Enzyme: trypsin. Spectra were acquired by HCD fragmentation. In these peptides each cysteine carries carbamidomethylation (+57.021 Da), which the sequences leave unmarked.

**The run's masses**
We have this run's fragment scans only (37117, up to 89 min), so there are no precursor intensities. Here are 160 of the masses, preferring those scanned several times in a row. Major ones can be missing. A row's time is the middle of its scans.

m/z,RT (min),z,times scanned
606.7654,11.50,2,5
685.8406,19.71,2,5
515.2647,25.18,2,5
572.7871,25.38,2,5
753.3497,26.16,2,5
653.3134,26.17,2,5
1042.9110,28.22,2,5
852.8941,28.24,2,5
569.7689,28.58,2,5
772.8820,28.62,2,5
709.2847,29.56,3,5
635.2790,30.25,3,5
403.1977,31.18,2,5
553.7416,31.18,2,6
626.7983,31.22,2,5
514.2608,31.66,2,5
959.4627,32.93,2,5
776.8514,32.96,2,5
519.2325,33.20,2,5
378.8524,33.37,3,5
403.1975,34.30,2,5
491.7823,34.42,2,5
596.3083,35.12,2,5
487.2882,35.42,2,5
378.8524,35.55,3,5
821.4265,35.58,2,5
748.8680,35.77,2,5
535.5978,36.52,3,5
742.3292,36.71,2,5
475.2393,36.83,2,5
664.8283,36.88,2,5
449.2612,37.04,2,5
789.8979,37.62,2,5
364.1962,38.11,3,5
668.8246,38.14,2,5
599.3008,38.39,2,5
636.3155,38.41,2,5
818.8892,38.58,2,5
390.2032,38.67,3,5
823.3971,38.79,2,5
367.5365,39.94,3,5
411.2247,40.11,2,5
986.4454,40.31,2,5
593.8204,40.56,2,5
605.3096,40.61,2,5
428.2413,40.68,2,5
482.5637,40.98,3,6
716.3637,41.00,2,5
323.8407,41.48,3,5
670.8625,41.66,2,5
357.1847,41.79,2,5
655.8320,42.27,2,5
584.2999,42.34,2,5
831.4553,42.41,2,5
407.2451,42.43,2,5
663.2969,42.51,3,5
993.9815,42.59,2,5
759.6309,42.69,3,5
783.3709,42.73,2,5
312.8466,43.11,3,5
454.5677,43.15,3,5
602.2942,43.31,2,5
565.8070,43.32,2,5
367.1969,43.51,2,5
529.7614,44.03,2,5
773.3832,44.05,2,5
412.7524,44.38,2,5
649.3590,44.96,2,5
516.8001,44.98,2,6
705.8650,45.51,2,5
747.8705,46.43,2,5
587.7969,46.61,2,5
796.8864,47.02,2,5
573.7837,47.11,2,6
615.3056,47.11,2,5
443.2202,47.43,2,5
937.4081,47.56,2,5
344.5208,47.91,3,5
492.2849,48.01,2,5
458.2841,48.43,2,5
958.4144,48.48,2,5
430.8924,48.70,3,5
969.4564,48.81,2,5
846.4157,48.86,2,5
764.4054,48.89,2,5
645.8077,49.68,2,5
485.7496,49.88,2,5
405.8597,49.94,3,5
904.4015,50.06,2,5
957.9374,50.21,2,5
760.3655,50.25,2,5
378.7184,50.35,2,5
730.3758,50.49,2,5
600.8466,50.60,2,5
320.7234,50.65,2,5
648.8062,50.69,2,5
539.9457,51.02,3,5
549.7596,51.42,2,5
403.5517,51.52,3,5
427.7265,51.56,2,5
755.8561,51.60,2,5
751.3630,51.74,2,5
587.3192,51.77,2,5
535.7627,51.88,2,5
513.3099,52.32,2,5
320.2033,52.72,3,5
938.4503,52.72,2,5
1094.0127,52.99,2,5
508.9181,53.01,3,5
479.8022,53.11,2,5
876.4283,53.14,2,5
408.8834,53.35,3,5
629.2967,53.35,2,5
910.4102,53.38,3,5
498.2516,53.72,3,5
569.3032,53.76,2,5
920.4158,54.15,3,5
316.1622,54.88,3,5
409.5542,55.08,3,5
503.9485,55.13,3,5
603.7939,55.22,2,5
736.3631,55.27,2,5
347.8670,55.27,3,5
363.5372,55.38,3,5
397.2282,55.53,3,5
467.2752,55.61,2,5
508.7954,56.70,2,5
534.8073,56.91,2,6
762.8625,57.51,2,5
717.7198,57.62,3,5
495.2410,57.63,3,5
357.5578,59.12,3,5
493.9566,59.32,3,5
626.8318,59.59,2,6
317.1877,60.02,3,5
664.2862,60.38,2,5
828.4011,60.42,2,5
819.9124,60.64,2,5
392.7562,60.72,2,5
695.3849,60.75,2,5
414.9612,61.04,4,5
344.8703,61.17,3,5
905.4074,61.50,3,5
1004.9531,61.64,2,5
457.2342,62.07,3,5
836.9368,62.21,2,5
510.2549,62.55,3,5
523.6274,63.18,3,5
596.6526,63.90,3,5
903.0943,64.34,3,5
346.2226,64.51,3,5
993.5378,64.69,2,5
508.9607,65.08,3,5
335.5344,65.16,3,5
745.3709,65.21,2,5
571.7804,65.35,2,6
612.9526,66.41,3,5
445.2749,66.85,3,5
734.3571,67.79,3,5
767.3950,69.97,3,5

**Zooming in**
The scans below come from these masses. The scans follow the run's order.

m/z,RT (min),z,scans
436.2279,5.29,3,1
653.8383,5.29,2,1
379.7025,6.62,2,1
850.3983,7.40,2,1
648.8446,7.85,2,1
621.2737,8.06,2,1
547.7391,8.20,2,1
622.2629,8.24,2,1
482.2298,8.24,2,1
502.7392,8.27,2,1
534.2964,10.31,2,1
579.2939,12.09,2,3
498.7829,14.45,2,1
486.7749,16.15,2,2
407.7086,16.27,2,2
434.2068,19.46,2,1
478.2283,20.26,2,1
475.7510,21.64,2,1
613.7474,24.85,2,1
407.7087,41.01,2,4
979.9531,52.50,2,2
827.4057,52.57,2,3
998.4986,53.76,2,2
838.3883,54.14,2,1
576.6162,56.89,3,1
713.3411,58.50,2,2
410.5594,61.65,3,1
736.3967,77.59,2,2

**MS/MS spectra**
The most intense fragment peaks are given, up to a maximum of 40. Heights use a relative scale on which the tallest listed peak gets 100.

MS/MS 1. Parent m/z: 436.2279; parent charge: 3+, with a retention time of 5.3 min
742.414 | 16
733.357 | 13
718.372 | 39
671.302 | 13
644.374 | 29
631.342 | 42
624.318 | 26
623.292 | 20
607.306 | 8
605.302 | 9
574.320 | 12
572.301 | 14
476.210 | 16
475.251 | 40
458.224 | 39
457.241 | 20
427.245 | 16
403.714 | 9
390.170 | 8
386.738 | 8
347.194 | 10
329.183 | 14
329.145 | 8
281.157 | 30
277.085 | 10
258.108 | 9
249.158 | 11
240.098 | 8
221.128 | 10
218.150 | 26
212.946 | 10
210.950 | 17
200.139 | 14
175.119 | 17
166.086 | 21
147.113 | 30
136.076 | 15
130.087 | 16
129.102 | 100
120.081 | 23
Interpreted peaks: 129.10 -> y1-H2O, 130.09 -> y1-NH3, 147.11 -> y1, 200.14 -> b2, 218.15 -> y2, 240.10 -> int. QE-H2O, 258.11 -> int. QE, 277.09 -> int. M[+15.9949]E, 329.15 -> int. QEA, 329.18 -> y3-H2O, 347.19 -> y3, 390.17 -> int. M[+15.9949]EL, 457.24 -> y4-H2O, 458.22 -> y4-NH3, 475.25 -> y4, 574.32 -> y5, 631.34 -> y6, 718.37 -> y7, 733.36 -> b7
What it could be:
1) AKM[+15.9949]ELSGVQEAK	0.99

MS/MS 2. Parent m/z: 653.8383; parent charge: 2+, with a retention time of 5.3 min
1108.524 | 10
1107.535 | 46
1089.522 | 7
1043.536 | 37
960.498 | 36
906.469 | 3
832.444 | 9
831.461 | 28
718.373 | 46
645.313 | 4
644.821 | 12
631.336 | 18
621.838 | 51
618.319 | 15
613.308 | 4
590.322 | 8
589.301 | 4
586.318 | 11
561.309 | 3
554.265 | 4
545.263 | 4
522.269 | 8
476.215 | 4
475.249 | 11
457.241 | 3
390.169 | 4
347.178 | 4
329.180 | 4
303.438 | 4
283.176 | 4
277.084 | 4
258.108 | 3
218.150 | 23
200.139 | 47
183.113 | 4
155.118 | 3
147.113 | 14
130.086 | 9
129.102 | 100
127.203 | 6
The same neutral mass as scan 1, at another charge and at about the same time. The peaks in common include that scan's b2, y1, y2, y4, y6 and y7.
Interpreted peaks: 129.10 -> y1-H2O, 130.09 -> y1-NH3, 147.11 -> y1, 183.11 -> b2-NH3, 200.14 -> b2, 218.15 -> y2, 258.11 -> int. QE, 277.08 -> int. M[+15.9949]E, 283.18 -> b3-CH4SO, 329.18 -> y3-H2O, 347.18 -> b3, 390.17 -> int. M[+15.9949]EL, 457.24 -> y4-H2O, 475.25 -> y4, 476.22 -> b4, 522.27 -> y10-CH4SO^2, 545.26 -> b10^2, 554.27 -> y10^2, 561.31 -> a5, 586.32 -> y11-CH4SO^2, 589.30 -> b5, 618.32 -> y11^2, 621.84 -> precursor-CH4SO^2, 631.34 -> y6, 644.82 -> precursor-H2O^2, 645.31 -> precursor-NH3^2, 718.37 -> y7, 831.46 -> y8, 960.50 -> b9, 1043.54 -> y10-CH4SO, 1089.52 -> b10, 1107.54 -> y10
What it could be:
1) AKM[+15.9949]ELSGVQEAK	0.99

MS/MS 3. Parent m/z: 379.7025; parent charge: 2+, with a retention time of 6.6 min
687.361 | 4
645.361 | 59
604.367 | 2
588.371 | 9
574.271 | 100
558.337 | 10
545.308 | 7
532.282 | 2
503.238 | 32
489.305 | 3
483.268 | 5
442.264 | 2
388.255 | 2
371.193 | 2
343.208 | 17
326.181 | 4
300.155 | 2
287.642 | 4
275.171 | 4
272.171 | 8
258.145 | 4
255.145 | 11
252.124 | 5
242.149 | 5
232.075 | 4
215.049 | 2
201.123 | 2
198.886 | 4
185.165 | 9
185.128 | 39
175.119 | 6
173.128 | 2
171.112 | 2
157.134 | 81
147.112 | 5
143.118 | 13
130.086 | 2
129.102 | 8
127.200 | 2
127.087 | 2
Interpreted peaks: 157.13 -> a2, 175.12 -> y1, 185.13 -> b2, 232.08 -> int. AC, 252.12 -> y4^2, 255.15 -> y2-NH3, 272.17 -> y2, 287.64 -> y5^2, 326.18 -> y3-NH3, 343.21 -> y3, 371.19 -> precursor-NH3^2, 503.24 -> y4, 574.27 -> y5, 687.36 -> y6
What it could be:
1) ALACAPR	0.99

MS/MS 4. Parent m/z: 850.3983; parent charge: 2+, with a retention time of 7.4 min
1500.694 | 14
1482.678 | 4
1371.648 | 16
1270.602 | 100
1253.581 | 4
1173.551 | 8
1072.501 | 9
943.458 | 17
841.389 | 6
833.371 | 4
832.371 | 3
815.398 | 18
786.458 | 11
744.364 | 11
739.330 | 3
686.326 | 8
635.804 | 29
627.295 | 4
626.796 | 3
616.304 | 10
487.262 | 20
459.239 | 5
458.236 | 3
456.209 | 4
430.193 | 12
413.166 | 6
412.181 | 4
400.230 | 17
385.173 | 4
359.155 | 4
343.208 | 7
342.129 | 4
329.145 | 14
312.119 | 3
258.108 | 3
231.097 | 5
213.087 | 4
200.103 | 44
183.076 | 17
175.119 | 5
Interpreted peaks: 175.12 -> y1, 183.08 -> b2-NH3, 200.10 -> b2, 213.09 -> int. ET-H2O, 231.10 -> int. ET, 258.11 -> int. QE, 312.12 -> b3-NH3, 329.15 -> b3, 359.16 -> int. QET, 400.23 -> y3, 412.18 -> b4-H2O, 413.17 -> b4-NH3, 430.19 -> b4, 456.21 -> int. QETP, 487.26 -> y4, 616.30 -> y5, 626.80 -> y11-H2O^2, 627.30 -> y11-NH3^2, 635.80 -> y11^2, 686.33 -> y12^2, 739.33 -> b7-H2O, 744.36 -> y6, 815.40 -> y7, 841.39 -> precursor-H2O^2, 943.46 -> y8, 1072.50 -> y9, 1173.55 -> y10, 1253.58 -> y11-NH3, 1270.60 -> y11, 1371.65 -> y12, 1482.68 -> y13-H2O, 1500.69 -> y13
What it could be:
1) AQETPTEQAQESPQR	0.99

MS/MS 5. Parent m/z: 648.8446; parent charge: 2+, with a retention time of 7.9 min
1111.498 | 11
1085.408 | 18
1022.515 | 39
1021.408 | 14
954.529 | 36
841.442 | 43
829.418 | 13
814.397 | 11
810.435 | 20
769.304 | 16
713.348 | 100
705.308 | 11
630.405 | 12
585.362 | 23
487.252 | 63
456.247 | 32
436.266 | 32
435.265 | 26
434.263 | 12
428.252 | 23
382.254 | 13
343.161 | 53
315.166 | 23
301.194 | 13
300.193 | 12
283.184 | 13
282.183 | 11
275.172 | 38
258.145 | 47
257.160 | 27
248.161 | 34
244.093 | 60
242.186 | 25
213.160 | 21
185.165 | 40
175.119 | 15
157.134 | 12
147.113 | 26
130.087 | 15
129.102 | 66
Interpreted peaks: 129.10 -> y1-H2O, 130.09 -> y1-NH3, 147.11 -> y1, 185.17 -> int. VL-CO, 213.16 -> int. VL, 242.19 -> int. LK, 244.09 -> b3, 257.16 -> y2-H2O, 258.15 -> y2-NH3, 275.17 -> y2, 315.17 -> a4, 343.16 -> b4, 428.25 -> a5, 456.25 -> b5, 487.25 -> y4, 713.35 -> y6, 810.44 -> b8, 841.44 -> y7, 954.53 -> y8, 1022.52 -> b10
What it could be:
1) GGEVLKPEPDQK	0.99

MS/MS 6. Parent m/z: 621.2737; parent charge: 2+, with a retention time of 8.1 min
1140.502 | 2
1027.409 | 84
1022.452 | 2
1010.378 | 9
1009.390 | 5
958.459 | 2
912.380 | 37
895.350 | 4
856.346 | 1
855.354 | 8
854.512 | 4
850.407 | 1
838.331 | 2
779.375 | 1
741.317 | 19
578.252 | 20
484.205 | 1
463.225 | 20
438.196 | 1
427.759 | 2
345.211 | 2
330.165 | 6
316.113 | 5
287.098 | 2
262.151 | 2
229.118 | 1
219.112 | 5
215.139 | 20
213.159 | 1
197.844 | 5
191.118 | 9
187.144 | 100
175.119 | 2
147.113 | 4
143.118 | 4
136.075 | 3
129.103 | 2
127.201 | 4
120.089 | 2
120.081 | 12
Interpreted peaks: 136.08 -> imm Y, 175.12 -> y1, 187.14 -> a2, 215.14 -> b2, 229.12 -> int. LD, 262.15 -> y2, 287.10 -> int. DGN, 330.17 -> b3, 463.23 -> y4, 484.21 -> b5-NH3, 578.25 -> y5, 741.32 -> y6, 838.33 -> y7-NH3, 855.35 -> y7, 895.35 -> y8-NH3, 912.38 -> y8, 1009.39 -> y9-H2O, 1010.38 -> y9-NH3, 1027.41 -> y9, 1140.50 -> y10
What it could be:
1) TLDGNYDSNSR	0.99

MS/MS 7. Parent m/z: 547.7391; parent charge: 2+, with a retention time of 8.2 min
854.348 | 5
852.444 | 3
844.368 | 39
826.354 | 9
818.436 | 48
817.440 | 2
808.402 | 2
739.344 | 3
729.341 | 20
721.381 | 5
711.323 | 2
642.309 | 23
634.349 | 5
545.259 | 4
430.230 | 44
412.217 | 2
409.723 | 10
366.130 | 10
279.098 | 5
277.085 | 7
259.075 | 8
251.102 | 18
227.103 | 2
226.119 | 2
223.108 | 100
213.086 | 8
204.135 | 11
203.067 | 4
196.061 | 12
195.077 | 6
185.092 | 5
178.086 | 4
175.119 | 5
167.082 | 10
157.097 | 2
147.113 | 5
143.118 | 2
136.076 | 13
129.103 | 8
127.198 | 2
Interpreted peaks: 129.10 -> y1-H2O, 136.08 -> imm Y, 147.11 -> y1, 157.10 -> int. SP-CO, 167.08 -> int. SP-H2O, 185.09 -> int. SP, 203.07 -> int. DS, 204.14 -> y2, 213.09 -> int. PD, 223.11 -> a2, 227.10 -> int. PE, 251.10 -> b2, 279.10 -> int. YD, 366.13 -> b3, 412.22 -> y4-H2O, 430.23 -> y4, 545.26 -> y5, 642.31 -> y6, 729.34 -> y7, 826.35 -> y8-H2O, 844.37 -> y8
What it could be:
1) SYDSPDPEGK	0.99

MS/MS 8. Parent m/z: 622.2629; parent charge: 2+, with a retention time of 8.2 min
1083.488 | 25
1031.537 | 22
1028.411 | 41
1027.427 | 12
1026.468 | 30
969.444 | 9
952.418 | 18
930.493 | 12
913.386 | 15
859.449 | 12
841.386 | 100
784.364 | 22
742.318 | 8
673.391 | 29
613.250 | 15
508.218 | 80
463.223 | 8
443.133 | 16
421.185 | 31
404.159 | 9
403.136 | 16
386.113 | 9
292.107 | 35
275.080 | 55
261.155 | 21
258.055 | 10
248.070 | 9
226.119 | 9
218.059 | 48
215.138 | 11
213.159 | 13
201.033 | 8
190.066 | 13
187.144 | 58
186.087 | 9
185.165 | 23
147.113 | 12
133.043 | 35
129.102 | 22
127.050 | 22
Interpreted peaks: 129.10 -> y1-H2O, 133.04 -> a1, 147.11 -> y1, 186.09 -> int. GQ, 190.07 -> a2, 218.06 -> b2, 248.07 -> int. SC, 261.16 -> y2, 275.08 -> b3, 386.11 -> b4-NH3, 403.14 -> b4, 404.16 -> y3-NH3, 421.19 -> y3, 443.13 -> b5-NH3, 508.22 -> y4, 784.36 -> y6, 841.39 -> y7, 952.42 -> y8-NH3, 969.44 -> y8, 1026.47 -> y9, 1083.49 -> y10
What it could be:
1) CGGQGYLSCNK	0.99
Looks chimeric with: VLTAADPAEKTK/2 at m/z 622.35, with 213.16 -> b2, 673.39 -> y6, 859.45 -> y8, 930.49 -> y9, 1031.54 -> y10

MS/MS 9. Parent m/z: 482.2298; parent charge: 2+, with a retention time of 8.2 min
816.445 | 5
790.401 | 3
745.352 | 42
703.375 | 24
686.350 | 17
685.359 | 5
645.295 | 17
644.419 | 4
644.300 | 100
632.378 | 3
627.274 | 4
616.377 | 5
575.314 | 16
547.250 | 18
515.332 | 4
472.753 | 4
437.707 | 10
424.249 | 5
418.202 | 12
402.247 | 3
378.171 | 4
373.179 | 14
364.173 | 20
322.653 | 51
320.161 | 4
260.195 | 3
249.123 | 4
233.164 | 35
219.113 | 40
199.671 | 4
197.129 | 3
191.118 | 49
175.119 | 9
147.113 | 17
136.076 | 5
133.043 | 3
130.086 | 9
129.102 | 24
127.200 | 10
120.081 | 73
Interpreted peaks: 120.08 -> imm F, 175.12 -> y1, 191.12 -> a2, 219.11 -> b2, 249.12 -> int. FT, 320.16 -> b3, 322.65 -> y5^2, 364.17 -> y6-H2O^2, 373.18 -> y6^2, 418.20 -> y3, 437.71 -> y7-H2O^2, 547.25 -> y4, 627.27 -> y5-NH3, 644.30 -> y5, 745.35 -> y6
What it could be:
1) AFTPENER	0.99

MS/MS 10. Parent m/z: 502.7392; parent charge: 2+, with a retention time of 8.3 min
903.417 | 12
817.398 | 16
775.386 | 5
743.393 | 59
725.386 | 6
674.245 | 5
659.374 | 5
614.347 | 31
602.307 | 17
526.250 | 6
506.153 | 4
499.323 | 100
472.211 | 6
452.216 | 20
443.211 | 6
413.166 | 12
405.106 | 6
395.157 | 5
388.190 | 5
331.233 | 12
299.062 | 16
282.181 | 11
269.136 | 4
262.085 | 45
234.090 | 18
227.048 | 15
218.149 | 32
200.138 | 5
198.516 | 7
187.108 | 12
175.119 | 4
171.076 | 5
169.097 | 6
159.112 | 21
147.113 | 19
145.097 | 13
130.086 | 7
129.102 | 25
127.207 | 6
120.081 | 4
Interpreted peaks: 129.10 -> y1-H2O, 130.09 -> y1-NH3, 147.11 -> y1, 169.10 -> int. PA, 200.14 -> y2-H2O, 218.15 -> y2, 234.09 -> a2, 262.09 -> b2, 282.18 -> int. PAI, 331.23 -> y3, 405.11 -> int. CED, 413.17 -> int. EDPA, 443.21 -> y8-H2O^2, 452.22 -> y8^2, 499.32 -> y5, 506.15 -> b4, 614.35 -> y6, 674.25 -> b6, 725.39 -> y7-H2O, 743.39 -> y7, 903.42 -> y8
What it could be:
1) TCEDPAIAK	0.99

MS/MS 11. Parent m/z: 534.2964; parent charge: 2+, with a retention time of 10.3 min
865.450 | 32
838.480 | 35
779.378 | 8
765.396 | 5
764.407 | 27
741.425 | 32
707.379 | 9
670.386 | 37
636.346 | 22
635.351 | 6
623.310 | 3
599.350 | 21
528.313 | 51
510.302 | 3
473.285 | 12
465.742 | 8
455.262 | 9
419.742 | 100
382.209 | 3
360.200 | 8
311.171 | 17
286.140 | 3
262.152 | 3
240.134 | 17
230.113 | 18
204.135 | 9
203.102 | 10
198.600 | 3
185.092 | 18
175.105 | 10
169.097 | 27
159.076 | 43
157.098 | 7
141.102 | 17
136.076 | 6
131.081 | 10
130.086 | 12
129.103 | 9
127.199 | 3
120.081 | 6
Interpreted peaks: 129.10 -> y1-H2O, 130.09 -> y1-NH3, 131.08 -> a2, 141.10 -> int. AP-CO, 157.10 -> int. VG, 159.08 -> b2, 169.10 -> int. AP, 204.14 -> y2, 230.11 -> b3, 240.13 -> int. AAP, 311.17 -> int. AAPA, 382.21 -> int. PGAVG, 419.74 -> y10^2, 455.26 -> y11^2, 528.31 -> y6, 599.35 -> y7, 670.39 -> y8, 741.43 -> y9, 765.40 -> b10, 838.48 -> y10
What it could be:
1) SAAPAAAPGAVGK	0.99

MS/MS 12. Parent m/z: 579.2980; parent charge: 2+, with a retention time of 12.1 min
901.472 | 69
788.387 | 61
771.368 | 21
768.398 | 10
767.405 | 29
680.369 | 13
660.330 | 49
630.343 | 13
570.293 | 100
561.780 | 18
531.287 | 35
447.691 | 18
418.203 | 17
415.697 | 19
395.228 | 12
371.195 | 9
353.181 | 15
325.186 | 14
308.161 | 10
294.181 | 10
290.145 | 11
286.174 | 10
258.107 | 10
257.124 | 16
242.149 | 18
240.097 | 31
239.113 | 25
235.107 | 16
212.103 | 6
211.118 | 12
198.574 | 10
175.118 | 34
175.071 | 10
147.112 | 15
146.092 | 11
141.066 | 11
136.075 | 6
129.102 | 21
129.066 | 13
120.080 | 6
Interpreted peaks: 175.12 -> y1, 239.11 -> b2-H2O, 240.10 -> b2-NH3, 242.15 -> int. QI, 257.12 -> b2, 258.11 -> int. QE, 290.15 -> y2, 353.18 -> b3-NH3, 371.20 -> int. IQE, 418.20 -> y3, 531.29 -> y4, 570.29 -> precursor-H2O^2, 660.33 -> y5, 771.37 -> y6-NH3, 788.39 -> y6, 901.47 -> y7
What it could be:
1) QQIQELQDR	0.99

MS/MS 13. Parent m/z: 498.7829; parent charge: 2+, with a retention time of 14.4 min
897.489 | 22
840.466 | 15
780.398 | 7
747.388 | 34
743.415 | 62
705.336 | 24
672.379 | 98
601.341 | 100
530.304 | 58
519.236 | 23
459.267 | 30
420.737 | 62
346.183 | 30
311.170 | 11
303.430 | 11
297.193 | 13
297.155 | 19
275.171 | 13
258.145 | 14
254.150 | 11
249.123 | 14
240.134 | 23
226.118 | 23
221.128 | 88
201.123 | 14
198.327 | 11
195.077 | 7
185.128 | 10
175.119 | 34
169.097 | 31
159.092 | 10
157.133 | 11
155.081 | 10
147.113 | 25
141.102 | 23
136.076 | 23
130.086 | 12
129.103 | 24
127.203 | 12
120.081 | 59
Interpreted peaks: 129.10 -> a2, 141.10 -> int. PA-CO, 155.08 -> int. GP, 157.13 -> int. AI-CO, 169.10 -> int. PA, 175.12 -> y1, 185.13 -> int. AI, 226.12 -> int. GPA, 240.13 -> int. PAA, 254.15 -> b3, 297.16 -> int. GPAA, 311.17 -> int. PAAA, 346.18 -> y3, 420.74 -> y9^2, 459.27 -> y4, 530.30 -> y5, 601.34 -> y6, 672.38 -> y7, 743.42 -> y8, 840.47 -> y9, 897.49 -> y10
What it could be:
1) VGPAAAAIGNR	0.99

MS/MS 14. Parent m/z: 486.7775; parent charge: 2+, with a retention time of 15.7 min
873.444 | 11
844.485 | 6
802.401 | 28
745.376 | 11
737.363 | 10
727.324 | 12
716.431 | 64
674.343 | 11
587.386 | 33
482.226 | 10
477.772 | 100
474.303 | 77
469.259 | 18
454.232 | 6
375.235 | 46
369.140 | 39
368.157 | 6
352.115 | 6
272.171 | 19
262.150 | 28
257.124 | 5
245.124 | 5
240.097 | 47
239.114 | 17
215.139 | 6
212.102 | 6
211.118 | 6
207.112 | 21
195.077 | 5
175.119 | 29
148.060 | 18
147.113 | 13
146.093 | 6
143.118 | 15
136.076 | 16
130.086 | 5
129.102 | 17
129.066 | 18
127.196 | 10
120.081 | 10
Interpreted peaks: 175.12 -> y1, 239.11 -> b2-H2O, 240.10 -> b2-NH3, 245.12 -> y2-NH3, 257.12 -> b2, 262.15 -> y2, 368.16 -> b3-H2O, 369.14 -> b3-NH3, 375.24 -> y3, 474.30 -> y4, 477.77 -> precursor-H2O^2, 482.23 -> b4-NH3, 587.39 -> y5, 716.43 -> y6, 844.49 -> y7
What it could be:
1) QQEIVISR	0.99

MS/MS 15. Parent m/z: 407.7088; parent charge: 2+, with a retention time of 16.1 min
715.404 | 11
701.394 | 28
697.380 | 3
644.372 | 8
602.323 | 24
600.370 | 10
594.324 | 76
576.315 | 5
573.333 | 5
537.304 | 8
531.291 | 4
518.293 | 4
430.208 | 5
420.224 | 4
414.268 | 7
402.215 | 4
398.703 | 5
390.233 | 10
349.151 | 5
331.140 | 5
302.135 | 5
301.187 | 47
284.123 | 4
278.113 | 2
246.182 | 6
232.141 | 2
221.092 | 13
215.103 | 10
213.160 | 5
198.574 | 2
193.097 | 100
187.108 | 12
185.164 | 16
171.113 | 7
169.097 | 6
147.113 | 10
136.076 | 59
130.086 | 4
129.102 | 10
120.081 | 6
Interpreted peaks: 120.08 -> imm F, 129.10 -> y1-H2O, 130.09 -> y1-NH3, 136.08 -> imm Y, 147.11 -> y1, 187.11 -> y4-NH3^2, 193.10 -> a2, 221.09 -> b2, 246.18 -> y2, 278.11 -> b3, 349.15 -> int. GFGS, 390.23 -> y4, 398.70 -> precursor-H2O^2, 537.30 -> y5, 576.32 -> y6-H2O, 594.32 -> y6
What it could be:
1) GYGFGSVK	0.75
2) anything else	0.25

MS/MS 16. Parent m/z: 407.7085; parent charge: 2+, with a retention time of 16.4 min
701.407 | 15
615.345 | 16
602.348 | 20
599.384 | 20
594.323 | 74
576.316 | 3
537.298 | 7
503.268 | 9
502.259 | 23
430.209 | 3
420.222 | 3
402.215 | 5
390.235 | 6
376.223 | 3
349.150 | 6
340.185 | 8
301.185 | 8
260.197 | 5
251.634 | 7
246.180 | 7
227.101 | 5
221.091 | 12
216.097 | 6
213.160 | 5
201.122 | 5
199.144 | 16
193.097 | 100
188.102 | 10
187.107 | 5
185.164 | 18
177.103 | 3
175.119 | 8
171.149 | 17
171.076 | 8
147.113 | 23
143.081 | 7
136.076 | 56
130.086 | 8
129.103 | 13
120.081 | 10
Interpreted peaks: 120.08 -> imm F, 129.10 -> y1-H2O, 130.09 -> y1-NH3, 136.08 -> imm Y, 147.11 -> y1, 187.11 -> y4-NH3^2, 193.10 -> a2, 221.09 -> b2, 246.18 -> y2, 349.15 -> int. GFGS, 390.24 -> y4, 537.30 -> y5, 576.32 -> y6-H2O, 594.32 -> y6
What it could be:
1) GYGFGSVK	0.85
2) anything else	0.15

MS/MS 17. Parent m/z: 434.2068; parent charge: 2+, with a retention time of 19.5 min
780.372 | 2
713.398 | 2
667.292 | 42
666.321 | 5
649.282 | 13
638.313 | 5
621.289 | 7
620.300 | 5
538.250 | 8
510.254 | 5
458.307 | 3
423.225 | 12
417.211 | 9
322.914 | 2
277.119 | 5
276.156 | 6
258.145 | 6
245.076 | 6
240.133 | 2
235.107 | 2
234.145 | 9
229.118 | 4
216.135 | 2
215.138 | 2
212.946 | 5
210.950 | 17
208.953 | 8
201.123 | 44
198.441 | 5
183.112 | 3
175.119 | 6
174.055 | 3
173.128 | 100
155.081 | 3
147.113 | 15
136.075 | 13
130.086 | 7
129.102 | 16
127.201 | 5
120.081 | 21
Interpreted peaks: 120.08 -> imm F, 129.10 -> y1-H2O, 130.09 -> y1-NH3, 147.11 -> y1, 173.13 -> a2, 183.11 -> b2-H2O, 201.12 -> b2, 245.08 -> int. ED, 258.15 -> y2-H2O, 276.16 -> y2, 277.12 -> int. FE, 423.23 -> y3, 538.25 -> y4, 649.28 -> y5-H2O, 667.29 -> y5, 780.37 -> y6
What it could be:
1) SLEDFEK	0.98

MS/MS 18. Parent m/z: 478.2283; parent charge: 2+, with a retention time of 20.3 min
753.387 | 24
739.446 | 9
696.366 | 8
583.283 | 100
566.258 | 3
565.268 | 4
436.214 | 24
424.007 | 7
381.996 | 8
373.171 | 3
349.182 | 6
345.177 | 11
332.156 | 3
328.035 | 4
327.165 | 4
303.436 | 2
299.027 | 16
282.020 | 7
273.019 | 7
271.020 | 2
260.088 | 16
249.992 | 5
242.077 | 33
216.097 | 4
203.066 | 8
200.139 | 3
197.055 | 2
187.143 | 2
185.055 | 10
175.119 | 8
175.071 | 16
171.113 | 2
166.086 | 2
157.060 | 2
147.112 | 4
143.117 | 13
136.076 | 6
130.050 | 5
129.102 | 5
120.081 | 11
Interpreted peaks: 120.08 -> imm F, 143.12 -> int. GI-CO, 171.11 -> int. GI, 175.07 -> a2, 175.12 -> y1, 185.06 -> b2-H2O, 203.07 -> b2, 242.08 -> b3-H2O, 260.09 -> b3, 332.16 -> y3-NH3, 345.18 -> a4, 349.18 -> y3, 373.17 -> b4, 436.21 -> y4, 565.27 -> y5-H2O, 566.26 -> y5-NH3, 583.28 -> y5, 696.37 -> y6, 753.39 -> y7
What it could be:
1) DSGIFSSSR	0.99

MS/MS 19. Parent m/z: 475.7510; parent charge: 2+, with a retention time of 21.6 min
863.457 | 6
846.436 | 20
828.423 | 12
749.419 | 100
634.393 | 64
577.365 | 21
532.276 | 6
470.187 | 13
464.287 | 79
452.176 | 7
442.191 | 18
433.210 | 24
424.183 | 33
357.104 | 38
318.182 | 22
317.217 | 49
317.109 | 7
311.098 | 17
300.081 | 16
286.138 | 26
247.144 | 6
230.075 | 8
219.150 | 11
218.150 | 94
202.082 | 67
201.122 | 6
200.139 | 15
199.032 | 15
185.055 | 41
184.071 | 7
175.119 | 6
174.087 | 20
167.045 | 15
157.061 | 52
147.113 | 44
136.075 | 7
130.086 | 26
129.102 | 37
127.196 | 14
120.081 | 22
Interpreted peaks: 120.08 -> imm F, 129.10 -> y1-H2O, 130.09 -> y1-NH3, 147.11 -> y1, 174.09 -> a2, 184.07 -> b2-H2O, 185.06 -> b2-NH3, 200.14 -> y2-H2O, 201.12 -> y2-NH3, 202.08 -> b2, 218.15 -> y2, 219.15 -> int. FV-CO, 230.08 -> int. ND, 247.14 -> int. FV, 286.14 -> int. DGL, 300.08 -> b3-NH3, 317.11 -> b3, 317.22 -> y3, 318.18 -> int. GLF, 357.10 -> b4-NH3, 433.21 -> int. DGLF, 464.29 -> y4, 470.19 -> b5-NH3, 577.37 -> y5, 634.39 -> y6, 749.42 -> y7, 846.44 -> y8-NH3, 863.46 -> y8
What it could be:
1) SNDGLFVAK	0.99

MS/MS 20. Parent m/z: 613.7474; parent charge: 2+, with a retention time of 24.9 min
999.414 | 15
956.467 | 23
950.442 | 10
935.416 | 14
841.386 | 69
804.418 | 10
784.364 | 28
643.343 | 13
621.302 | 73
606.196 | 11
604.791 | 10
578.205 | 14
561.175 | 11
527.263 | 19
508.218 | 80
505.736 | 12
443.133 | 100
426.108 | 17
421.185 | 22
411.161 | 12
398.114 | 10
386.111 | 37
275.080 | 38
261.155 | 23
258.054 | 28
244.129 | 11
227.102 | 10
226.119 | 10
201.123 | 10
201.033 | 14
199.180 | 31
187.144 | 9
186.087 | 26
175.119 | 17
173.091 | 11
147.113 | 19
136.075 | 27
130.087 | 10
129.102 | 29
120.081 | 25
Against scan 8, the neutral mass is about 17.03 Da lighter. Recurring here: scan 8's b3, y1, y2, y3, y4, y6 and y7. Moved by the same mass: scan 8's b4 to 386.11.
Interpreted peaks: 129.10 -> y1-H2O, 130.09 -> y1-NH3, 136.08 -> imm Y, 147.11 -> y1, 201.12 -> int. LS, 244.13 -> y2-NH3, 261.16 -> y2, 275.08 -> b3, 386.11 -> b4, 421.19 -> y3, 426.11 -> b5-NH3, 443.13 -> b5, 508.22 -> y4, 578.21 -> a6, 606.20 -> b6, 621.30 -> y5, 784.36 -> y6, 841.39 -> y7
What it could be:
1) CGGQ[-17.0265]GYLSCNK	0.70
2) anything else	0.30

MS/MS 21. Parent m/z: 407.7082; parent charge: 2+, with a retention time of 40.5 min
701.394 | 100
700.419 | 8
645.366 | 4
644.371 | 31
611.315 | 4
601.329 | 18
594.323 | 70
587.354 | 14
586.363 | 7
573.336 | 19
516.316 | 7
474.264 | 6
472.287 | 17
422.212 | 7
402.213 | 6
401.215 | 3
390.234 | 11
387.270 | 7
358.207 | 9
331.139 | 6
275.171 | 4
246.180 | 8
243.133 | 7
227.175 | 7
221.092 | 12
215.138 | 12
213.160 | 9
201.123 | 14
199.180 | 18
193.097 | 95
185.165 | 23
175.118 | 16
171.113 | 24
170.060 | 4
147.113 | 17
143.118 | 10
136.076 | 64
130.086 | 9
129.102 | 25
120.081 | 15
The same precursor as scan 16, but 24 min later. The peaks in common include scan 16's b2, y1, y2, y4 and y6.
Interpreted peaks: 120.08 -> imm F, 129.10 -> y1-H2O, 130.09 -> y1-NH3, 136.08 -> imm Y, 147.11 -> y1, 193.10 -> a2, 221.09 -> b2, 246.18 -> y2, 390.23 -> y4, 594.32 -> y6
What it could be:
1) GYGFGSVK	0.65
2) anything else	0.35

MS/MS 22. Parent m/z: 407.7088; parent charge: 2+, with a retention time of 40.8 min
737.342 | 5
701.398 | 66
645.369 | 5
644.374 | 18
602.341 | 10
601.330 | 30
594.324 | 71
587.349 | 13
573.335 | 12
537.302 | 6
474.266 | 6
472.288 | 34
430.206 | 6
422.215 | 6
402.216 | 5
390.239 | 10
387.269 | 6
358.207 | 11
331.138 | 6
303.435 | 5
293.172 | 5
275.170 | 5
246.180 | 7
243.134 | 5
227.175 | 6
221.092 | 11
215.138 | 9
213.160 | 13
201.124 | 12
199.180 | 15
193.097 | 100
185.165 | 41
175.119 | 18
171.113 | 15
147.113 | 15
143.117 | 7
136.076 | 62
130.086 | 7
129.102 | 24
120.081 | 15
The same precursor as scan 16, but 24 min later. The peaks in common include that scan's b2, y1, y2, y5 and y6.
Interpreted peaks: 120.08 -> imm F, 129.10 -> y1-H2O, 130.09 -> y1-NH3, 136.08 -> imm Y, 147.11 -> y1, 193.10 -> a2, 221.09 -> b2, 246.18 -> y2, 537.30 -> y5, 594.32 -> y6
What it could be:
1) GYGFGSVK	0.85
2) anything else	0.15

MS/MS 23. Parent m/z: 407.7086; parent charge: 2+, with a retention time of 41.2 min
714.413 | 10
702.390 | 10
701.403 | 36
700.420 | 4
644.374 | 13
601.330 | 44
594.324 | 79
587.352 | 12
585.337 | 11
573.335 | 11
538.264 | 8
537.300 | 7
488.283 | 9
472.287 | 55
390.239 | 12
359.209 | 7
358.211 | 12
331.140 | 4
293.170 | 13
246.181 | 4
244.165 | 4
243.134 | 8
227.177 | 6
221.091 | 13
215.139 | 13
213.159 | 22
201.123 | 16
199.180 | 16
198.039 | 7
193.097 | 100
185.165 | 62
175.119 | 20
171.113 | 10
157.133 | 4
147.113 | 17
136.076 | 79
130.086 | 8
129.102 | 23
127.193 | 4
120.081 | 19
The same precursor as scan 16, but 25 min later. The peaks in common include that scan's b2, y1, y2, y4, y5 and y6.
Interpreted peaks: 120.08 -> imm F, 129.10 -> y1-H2O, 130.09 -> y1-NH3, 136.08 -> imm Y, 147.11 -> y1, 193.10 -> a2, 221.09 -> b2, 246.18 -> y2, 390.24 -> y4, 537.30 -> y5, 594.32 -> y6
What it could be:
1) GYGFGSVK	0.85
2) anything else	0.15

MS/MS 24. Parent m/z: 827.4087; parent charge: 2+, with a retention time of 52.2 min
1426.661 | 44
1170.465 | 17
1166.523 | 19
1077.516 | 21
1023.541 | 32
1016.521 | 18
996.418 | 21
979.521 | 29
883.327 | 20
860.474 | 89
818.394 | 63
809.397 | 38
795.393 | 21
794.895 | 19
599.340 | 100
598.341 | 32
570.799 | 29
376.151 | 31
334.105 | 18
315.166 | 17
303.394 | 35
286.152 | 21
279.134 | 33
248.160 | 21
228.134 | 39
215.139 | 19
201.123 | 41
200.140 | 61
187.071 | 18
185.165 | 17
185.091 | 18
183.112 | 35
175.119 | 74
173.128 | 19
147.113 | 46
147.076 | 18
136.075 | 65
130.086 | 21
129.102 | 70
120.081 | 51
Interpreted peaks: 129.10 -> y1-H2O, 130.09 -> y1-NH3, 136.08 -> imm Y, 147.11 -> y1, 200.14 -> a2, 228.13 -> b2, 248.16 -> y2, 315.17 -> b3, 376.15 -> int. DYP, 818.39 -> precursor-H2O^2, 860.47 -> y8, 1023.54 -> y9, 1426.66 -> y13
What it could be:
1) QVSSNDYPSLDSLTK	0.90

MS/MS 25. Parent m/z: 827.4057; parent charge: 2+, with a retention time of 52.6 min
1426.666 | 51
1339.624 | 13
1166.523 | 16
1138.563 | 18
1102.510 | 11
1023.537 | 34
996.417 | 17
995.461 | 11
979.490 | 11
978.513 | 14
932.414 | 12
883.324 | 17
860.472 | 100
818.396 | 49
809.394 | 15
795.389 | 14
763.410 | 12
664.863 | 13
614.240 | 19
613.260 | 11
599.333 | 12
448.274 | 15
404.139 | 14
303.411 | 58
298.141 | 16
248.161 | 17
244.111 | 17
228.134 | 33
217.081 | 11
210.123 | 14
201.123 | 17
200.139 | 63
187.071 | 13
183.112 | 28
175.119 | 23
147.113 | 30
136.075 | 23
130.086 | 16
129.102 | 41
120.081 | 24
The same precursor as scan 24 and at about the same time. Shared peaks include that scan's b2, y1, y2, y8, y9 and y13.
Interpreted peaks: 129.10 -> y1-H2O, 130.09 -> y1-NH3, 136.08 -> imm Y, 147.11 -> y1, 183.11 -> int. SL-H2O, 200.14 -> a2, 201.12 -> int. SL, 210.12 -> b2-H2O, 228.13 -> b2, 248.16 -> y2, 298.14 -> b3-NH3, 404.14 -> int. SSND, 448.27 -> y4, 613.26 -> b6-H2O, 614.24 -> b6-NH3, 763.41 -> y7, 818.40 -> precursor-H2O^2, 860.47 -> y8, 1023.54 -> y9, 1138.56 -> y10, 1339.62 -> y12, 1426.67 -> y13
What it could be:
1) QVSSNDYPSLDSLTK	0.99

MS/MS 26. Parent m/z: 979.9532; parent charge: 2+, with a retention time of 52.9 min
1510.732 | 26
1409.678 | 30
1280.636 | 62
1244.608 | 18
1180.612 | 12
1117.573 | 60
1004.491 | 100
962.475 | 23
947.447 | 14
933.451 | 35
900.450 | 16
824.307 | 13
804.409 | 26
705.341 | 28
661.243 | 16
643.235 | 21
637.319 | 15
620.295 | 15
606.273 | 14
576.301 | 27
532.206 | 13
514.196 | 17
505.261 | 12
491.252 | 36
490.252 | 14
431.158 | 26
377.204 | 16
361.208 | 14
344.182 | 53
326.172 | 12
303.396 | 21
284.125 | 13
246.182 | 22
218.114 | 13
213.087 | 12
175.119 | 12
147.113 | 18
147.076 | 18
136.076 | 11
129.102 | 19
Interpreted peaks: 129.10 -> y1-H2O, 136.08 -> imm Y, 147.11 -> y1, 213.09 -> b2-H2O, 284.13 -> b3-H2O, 377.20 -> y3, 431.16 -> b4-H2O, 505.26 -> y4, 532.21 -> b5-H2O, 576.30 -> y5, 661.24 -> b6-H2O, 705.34 -> y6, 804.41 -> y7, 824.31 -> b7-H2O, 933.45 -> y8, 1004.49 -> y9, 1117.57 -> y10, 1280.64 -> y11, 1409.68 -> y12, 1510.73 -> y13
What it could be:
1) ETAM[+15.9949]TEYIAEVEAQTEK	0.99

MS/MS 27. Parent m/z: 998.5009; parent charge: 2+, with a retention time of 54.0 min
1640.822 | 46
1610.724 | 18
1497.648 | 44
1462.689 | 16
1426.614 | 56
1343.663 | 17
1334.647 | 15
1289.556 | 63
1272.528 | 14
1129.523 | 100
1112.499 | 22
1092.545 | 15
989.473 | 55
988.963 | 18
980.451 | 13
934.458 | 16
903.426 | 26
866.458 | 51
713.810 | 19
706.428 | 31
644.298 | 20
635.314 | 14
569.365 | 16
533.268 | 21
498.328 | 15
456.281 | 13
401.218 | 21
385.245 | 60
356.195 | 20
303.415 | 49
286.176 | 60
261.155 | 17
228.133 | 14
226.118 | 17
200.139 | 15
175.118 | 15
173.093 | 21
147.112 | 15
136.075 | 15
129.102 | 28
Interpreted peaks: 129.10 -> y1-H2O, 147.11 -> y1, 173.09 -> b2, 261.16 -> y2, 286.18 -> b3, 385.25 -> b4, 498.33 -> b5, 533.27 -> y5, 569.37 -> b6, 644.30 -> y6-NH3, 706.43 -> b7, 713.81 -> y13^2, 866.46 -> b8, 903.43 -> y9, 989.47 -> precursor-NH3^2, 1092.55 -> b10, 1112.50 -> y11-NH3, 1129.52 -> y11, 1272.53 -> y12-NH3, 1289.56 -> y12, 1334.65 -> b13, 1426.61 -> y13, 1497.65 -> y14, 1610.72 -> y15
What it could be:
1) TAIVIAHCPEGGQQGNTNK isolated at M+1	0.90

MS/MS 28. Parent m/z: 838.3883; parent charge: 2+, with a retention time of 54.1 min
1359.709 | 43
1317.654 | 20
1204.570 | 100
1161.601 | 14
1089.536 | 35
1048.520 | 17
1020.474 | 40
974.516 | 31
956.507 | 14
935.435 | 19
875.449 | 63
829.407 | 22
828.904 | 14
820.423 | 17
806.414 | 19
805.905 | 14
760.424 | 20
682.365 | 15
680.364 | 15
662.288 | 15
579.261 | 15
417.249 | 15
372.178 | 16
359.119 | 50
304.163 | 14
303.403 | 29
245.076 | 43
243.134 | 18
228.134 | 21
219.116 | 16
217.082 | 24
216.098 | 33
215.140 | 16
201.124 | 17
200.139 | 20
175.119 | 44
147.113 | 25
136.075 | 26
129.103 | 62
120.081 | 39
Interpreted peaks: 175.12 -> y1, 200.14 -> int. NL-CO, 215.14 -> int. TL, 217.08 -> a2, 228.13 -> int. NL, 243.13 -> int. IE, 245.08 -> b2, 304.16 -> y2, 359.12 -> b3, 417.25 -> y3, 760.42 -> y6, 875.45 -> y7, 956.51 -> y8-H2O, 974.52 -> y8, 1089.54 -> y9, 1204.57 -> y10, 1317.65 -> y11
What it could be:
1) DENLDDVDETLIER	0.99

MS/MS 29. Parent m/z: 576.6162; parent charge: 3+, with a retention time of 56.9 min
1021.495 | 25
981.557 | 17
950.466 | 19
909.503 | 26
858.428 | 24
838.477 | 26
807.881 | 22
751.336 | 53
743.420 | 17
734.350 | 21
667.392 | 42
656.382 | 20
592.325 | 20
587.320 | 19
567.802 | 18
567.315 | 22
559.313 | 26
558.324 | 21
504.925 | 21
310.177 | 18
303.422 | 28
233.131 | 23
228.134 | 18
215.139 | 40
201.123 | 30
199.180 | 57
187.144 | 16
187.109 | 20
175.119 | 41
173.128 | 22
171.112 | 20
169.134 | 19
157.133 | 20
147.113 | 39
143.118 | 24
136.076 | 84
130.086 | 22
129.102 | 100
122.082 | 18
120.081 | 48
Interpreted peaks: 136.08 -> imm Y, 175.12 -> y1, 199.18 -> a2, 559.31 -> y5, 656.38 -> y6, 751.34 -> y13^2, 807.88 -> y14^2, 858.43 -> y8, 1021.50 -> y9
What it could be:
1) LIDNNHYDSPAIAER	0.99

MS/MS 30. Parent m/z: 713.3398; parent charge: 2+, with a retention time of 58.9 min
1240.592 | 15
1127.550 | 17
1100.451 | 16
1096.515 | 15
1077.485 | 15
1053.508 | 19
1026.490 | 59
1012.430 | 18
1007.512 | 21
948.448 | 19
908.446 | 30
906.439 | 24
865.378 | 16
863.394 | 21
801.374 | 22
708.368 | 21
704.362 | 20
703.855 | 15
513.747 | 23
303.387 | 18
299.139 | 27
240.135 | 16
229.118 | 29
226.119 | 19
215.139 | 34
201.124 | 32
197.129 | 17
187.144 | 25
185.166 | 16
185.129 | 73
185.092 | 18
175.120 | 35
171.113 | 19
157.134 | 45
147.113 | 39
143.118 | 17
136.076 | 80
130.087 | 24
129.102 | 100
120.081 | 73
Interpreted peaks: 120.08 -> imm F, 157.13 -> a2, 175.12 -> y1, 185.13 -> b2, 801.37 -> y7-CH4SO, 865.38 -> y7, 948.45 -> y8-CH4SO, 1012.43 -> y8, 1077.49 -> y9-CH4SO
What it could be:
1) LAVEFADEM[+15.9949]LDR isolated at M+1	0.55
2) anything else	0.45

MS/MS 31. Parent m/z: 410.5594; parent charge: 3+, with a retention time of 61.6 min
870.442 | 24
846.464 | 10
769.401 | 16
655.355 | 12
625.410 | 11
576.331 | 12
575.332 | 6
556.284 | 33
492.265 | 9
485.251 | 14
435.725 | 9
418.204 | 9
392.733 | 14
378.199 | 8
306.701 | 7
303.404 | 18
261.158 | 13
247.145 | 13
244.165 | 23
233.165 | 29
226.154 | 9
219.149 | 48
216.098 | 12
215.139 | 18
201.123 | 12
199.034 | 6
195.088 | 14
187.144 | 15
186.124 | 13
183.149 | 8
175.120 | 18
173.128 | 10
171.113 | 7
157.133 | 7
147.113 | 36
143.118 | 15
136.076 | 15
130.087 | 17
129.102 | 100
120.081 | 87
Interpreted peaks: 120.08 -> imm F, 129.10 -> y1-H2O, 130.09 -> y1-NH3, 143.12 -> int. VA-CO, 147.11 -> y1, 171.11 -> int. VA, 186.12 -> y2-H2O, 187.14 -> int. IT-CO, 195.09 -> int. HG, 215.14 -> int. IT, 216.10 -> int. TN, 219.15 -> a2, 247.15 -> b2, 261.16 -> y3, 435.73 -> y9^2, 485.25 -> y5, 492.27 -> y10^2, 556.28 -> y6, 655.36 -> y7, 769.40 -> y8, 870.44 -> y9
What it could be:
1) VFITNVASHGGK	0.99

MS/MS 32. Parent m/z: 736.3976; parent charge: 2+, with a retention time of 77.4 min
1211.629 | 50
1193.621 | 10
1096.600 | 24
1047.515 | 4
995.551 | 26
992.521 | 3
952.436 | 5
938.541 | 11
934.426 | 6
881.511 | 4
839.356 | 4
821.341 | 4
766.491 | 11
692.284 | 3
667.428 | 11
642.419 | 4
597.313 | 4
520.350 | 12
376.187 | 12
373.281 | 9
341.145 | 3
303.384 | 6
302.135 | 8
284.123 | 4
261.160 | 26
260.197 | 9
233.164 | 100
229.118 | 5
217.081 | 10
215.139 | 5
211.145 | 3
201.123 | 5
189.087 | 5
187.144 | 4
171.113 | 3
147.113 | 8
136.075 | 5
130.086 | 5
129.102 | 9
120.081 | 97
Interpreted peaks: 120.08 -> imm F, 129.10 -> y1-H2O, 130.09 -> y1-NH3, 147.11 -> y1, 189.09 -> int. DT-CO, 201.12 -> int. LD-CO, 217.08 -> int. DT, 229.12 -> int. LD, 233.16 -> a2, 260.20 -> y2, 261.16 -> b2, 373.28 -> y3, 376.19 -> b3, 520.35 -> y4, 597.31 -> y11-H2O^2, 667.43 -> y5, 766.49 -> y6, 881.51 -> y7, 934.43 -> b9-H2O, 938.54 -> y8, 952.44 -> b9, 995.55 -> y9, 1096.60 -> y10, 1193.62 -> y11-H2O, 1211.63 -> y11
What it could be:
1) FLDTGGDVFFLLK	0.99

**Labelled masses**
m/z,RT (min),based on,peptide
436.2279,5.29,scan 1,AKM[+15.9949]ELSGVQEAK
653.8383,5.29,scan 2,AKM[+15.9949]ELSGVQEAK
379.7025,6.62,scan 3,ALACAPR
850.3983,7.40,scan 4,AQETPTEQAQESPQR
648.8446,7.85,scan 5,GGEVLKPEPDQK
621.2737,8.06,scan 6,TLDGNYDSNSR
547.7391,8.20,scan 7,SYDSPDPEGK
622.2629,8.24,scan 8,CGGQGYLSCNK
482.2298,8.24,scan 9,AFTPENER
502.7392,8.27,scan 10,TCEDPAIAK
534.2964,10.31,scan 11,SAAPAAAPGAVGK
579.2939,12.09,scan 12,QQIQELQDR
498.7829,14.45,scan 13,VGPAAAAIGNR
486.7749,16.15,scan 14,QQEIVISR
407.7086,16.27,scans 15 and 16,GYGFGSVK
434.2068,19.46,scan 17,SLEDFEK
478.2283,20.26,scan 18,DSGIFSSSR
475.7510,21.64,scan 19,SNDGLFVAK
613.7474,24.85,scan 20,CGGQ[-17.0265]GYLSCNK (uncertain)
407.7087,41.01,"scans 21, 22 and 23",GYGFGSVK
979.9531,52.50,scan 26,ETAM[+15.9949]TEYIAEVEAQTEK
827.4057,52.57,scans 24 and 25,QVSSNDYPSLDSLTK
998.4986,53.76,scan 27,TAIVIAHCPEGGQQGNTNK isolated at M+1
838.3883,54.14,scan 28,DENLDDVDETLIER
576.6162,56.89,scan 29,LIDNNHYDSPAIAER
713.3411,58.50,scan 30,LAVEFADEM[+15.9949]LDR isolated at M+1 (uncertain)
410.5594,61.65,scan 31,VFITNVASHGGK
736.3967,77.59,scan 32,FLDTGGDVFFLLK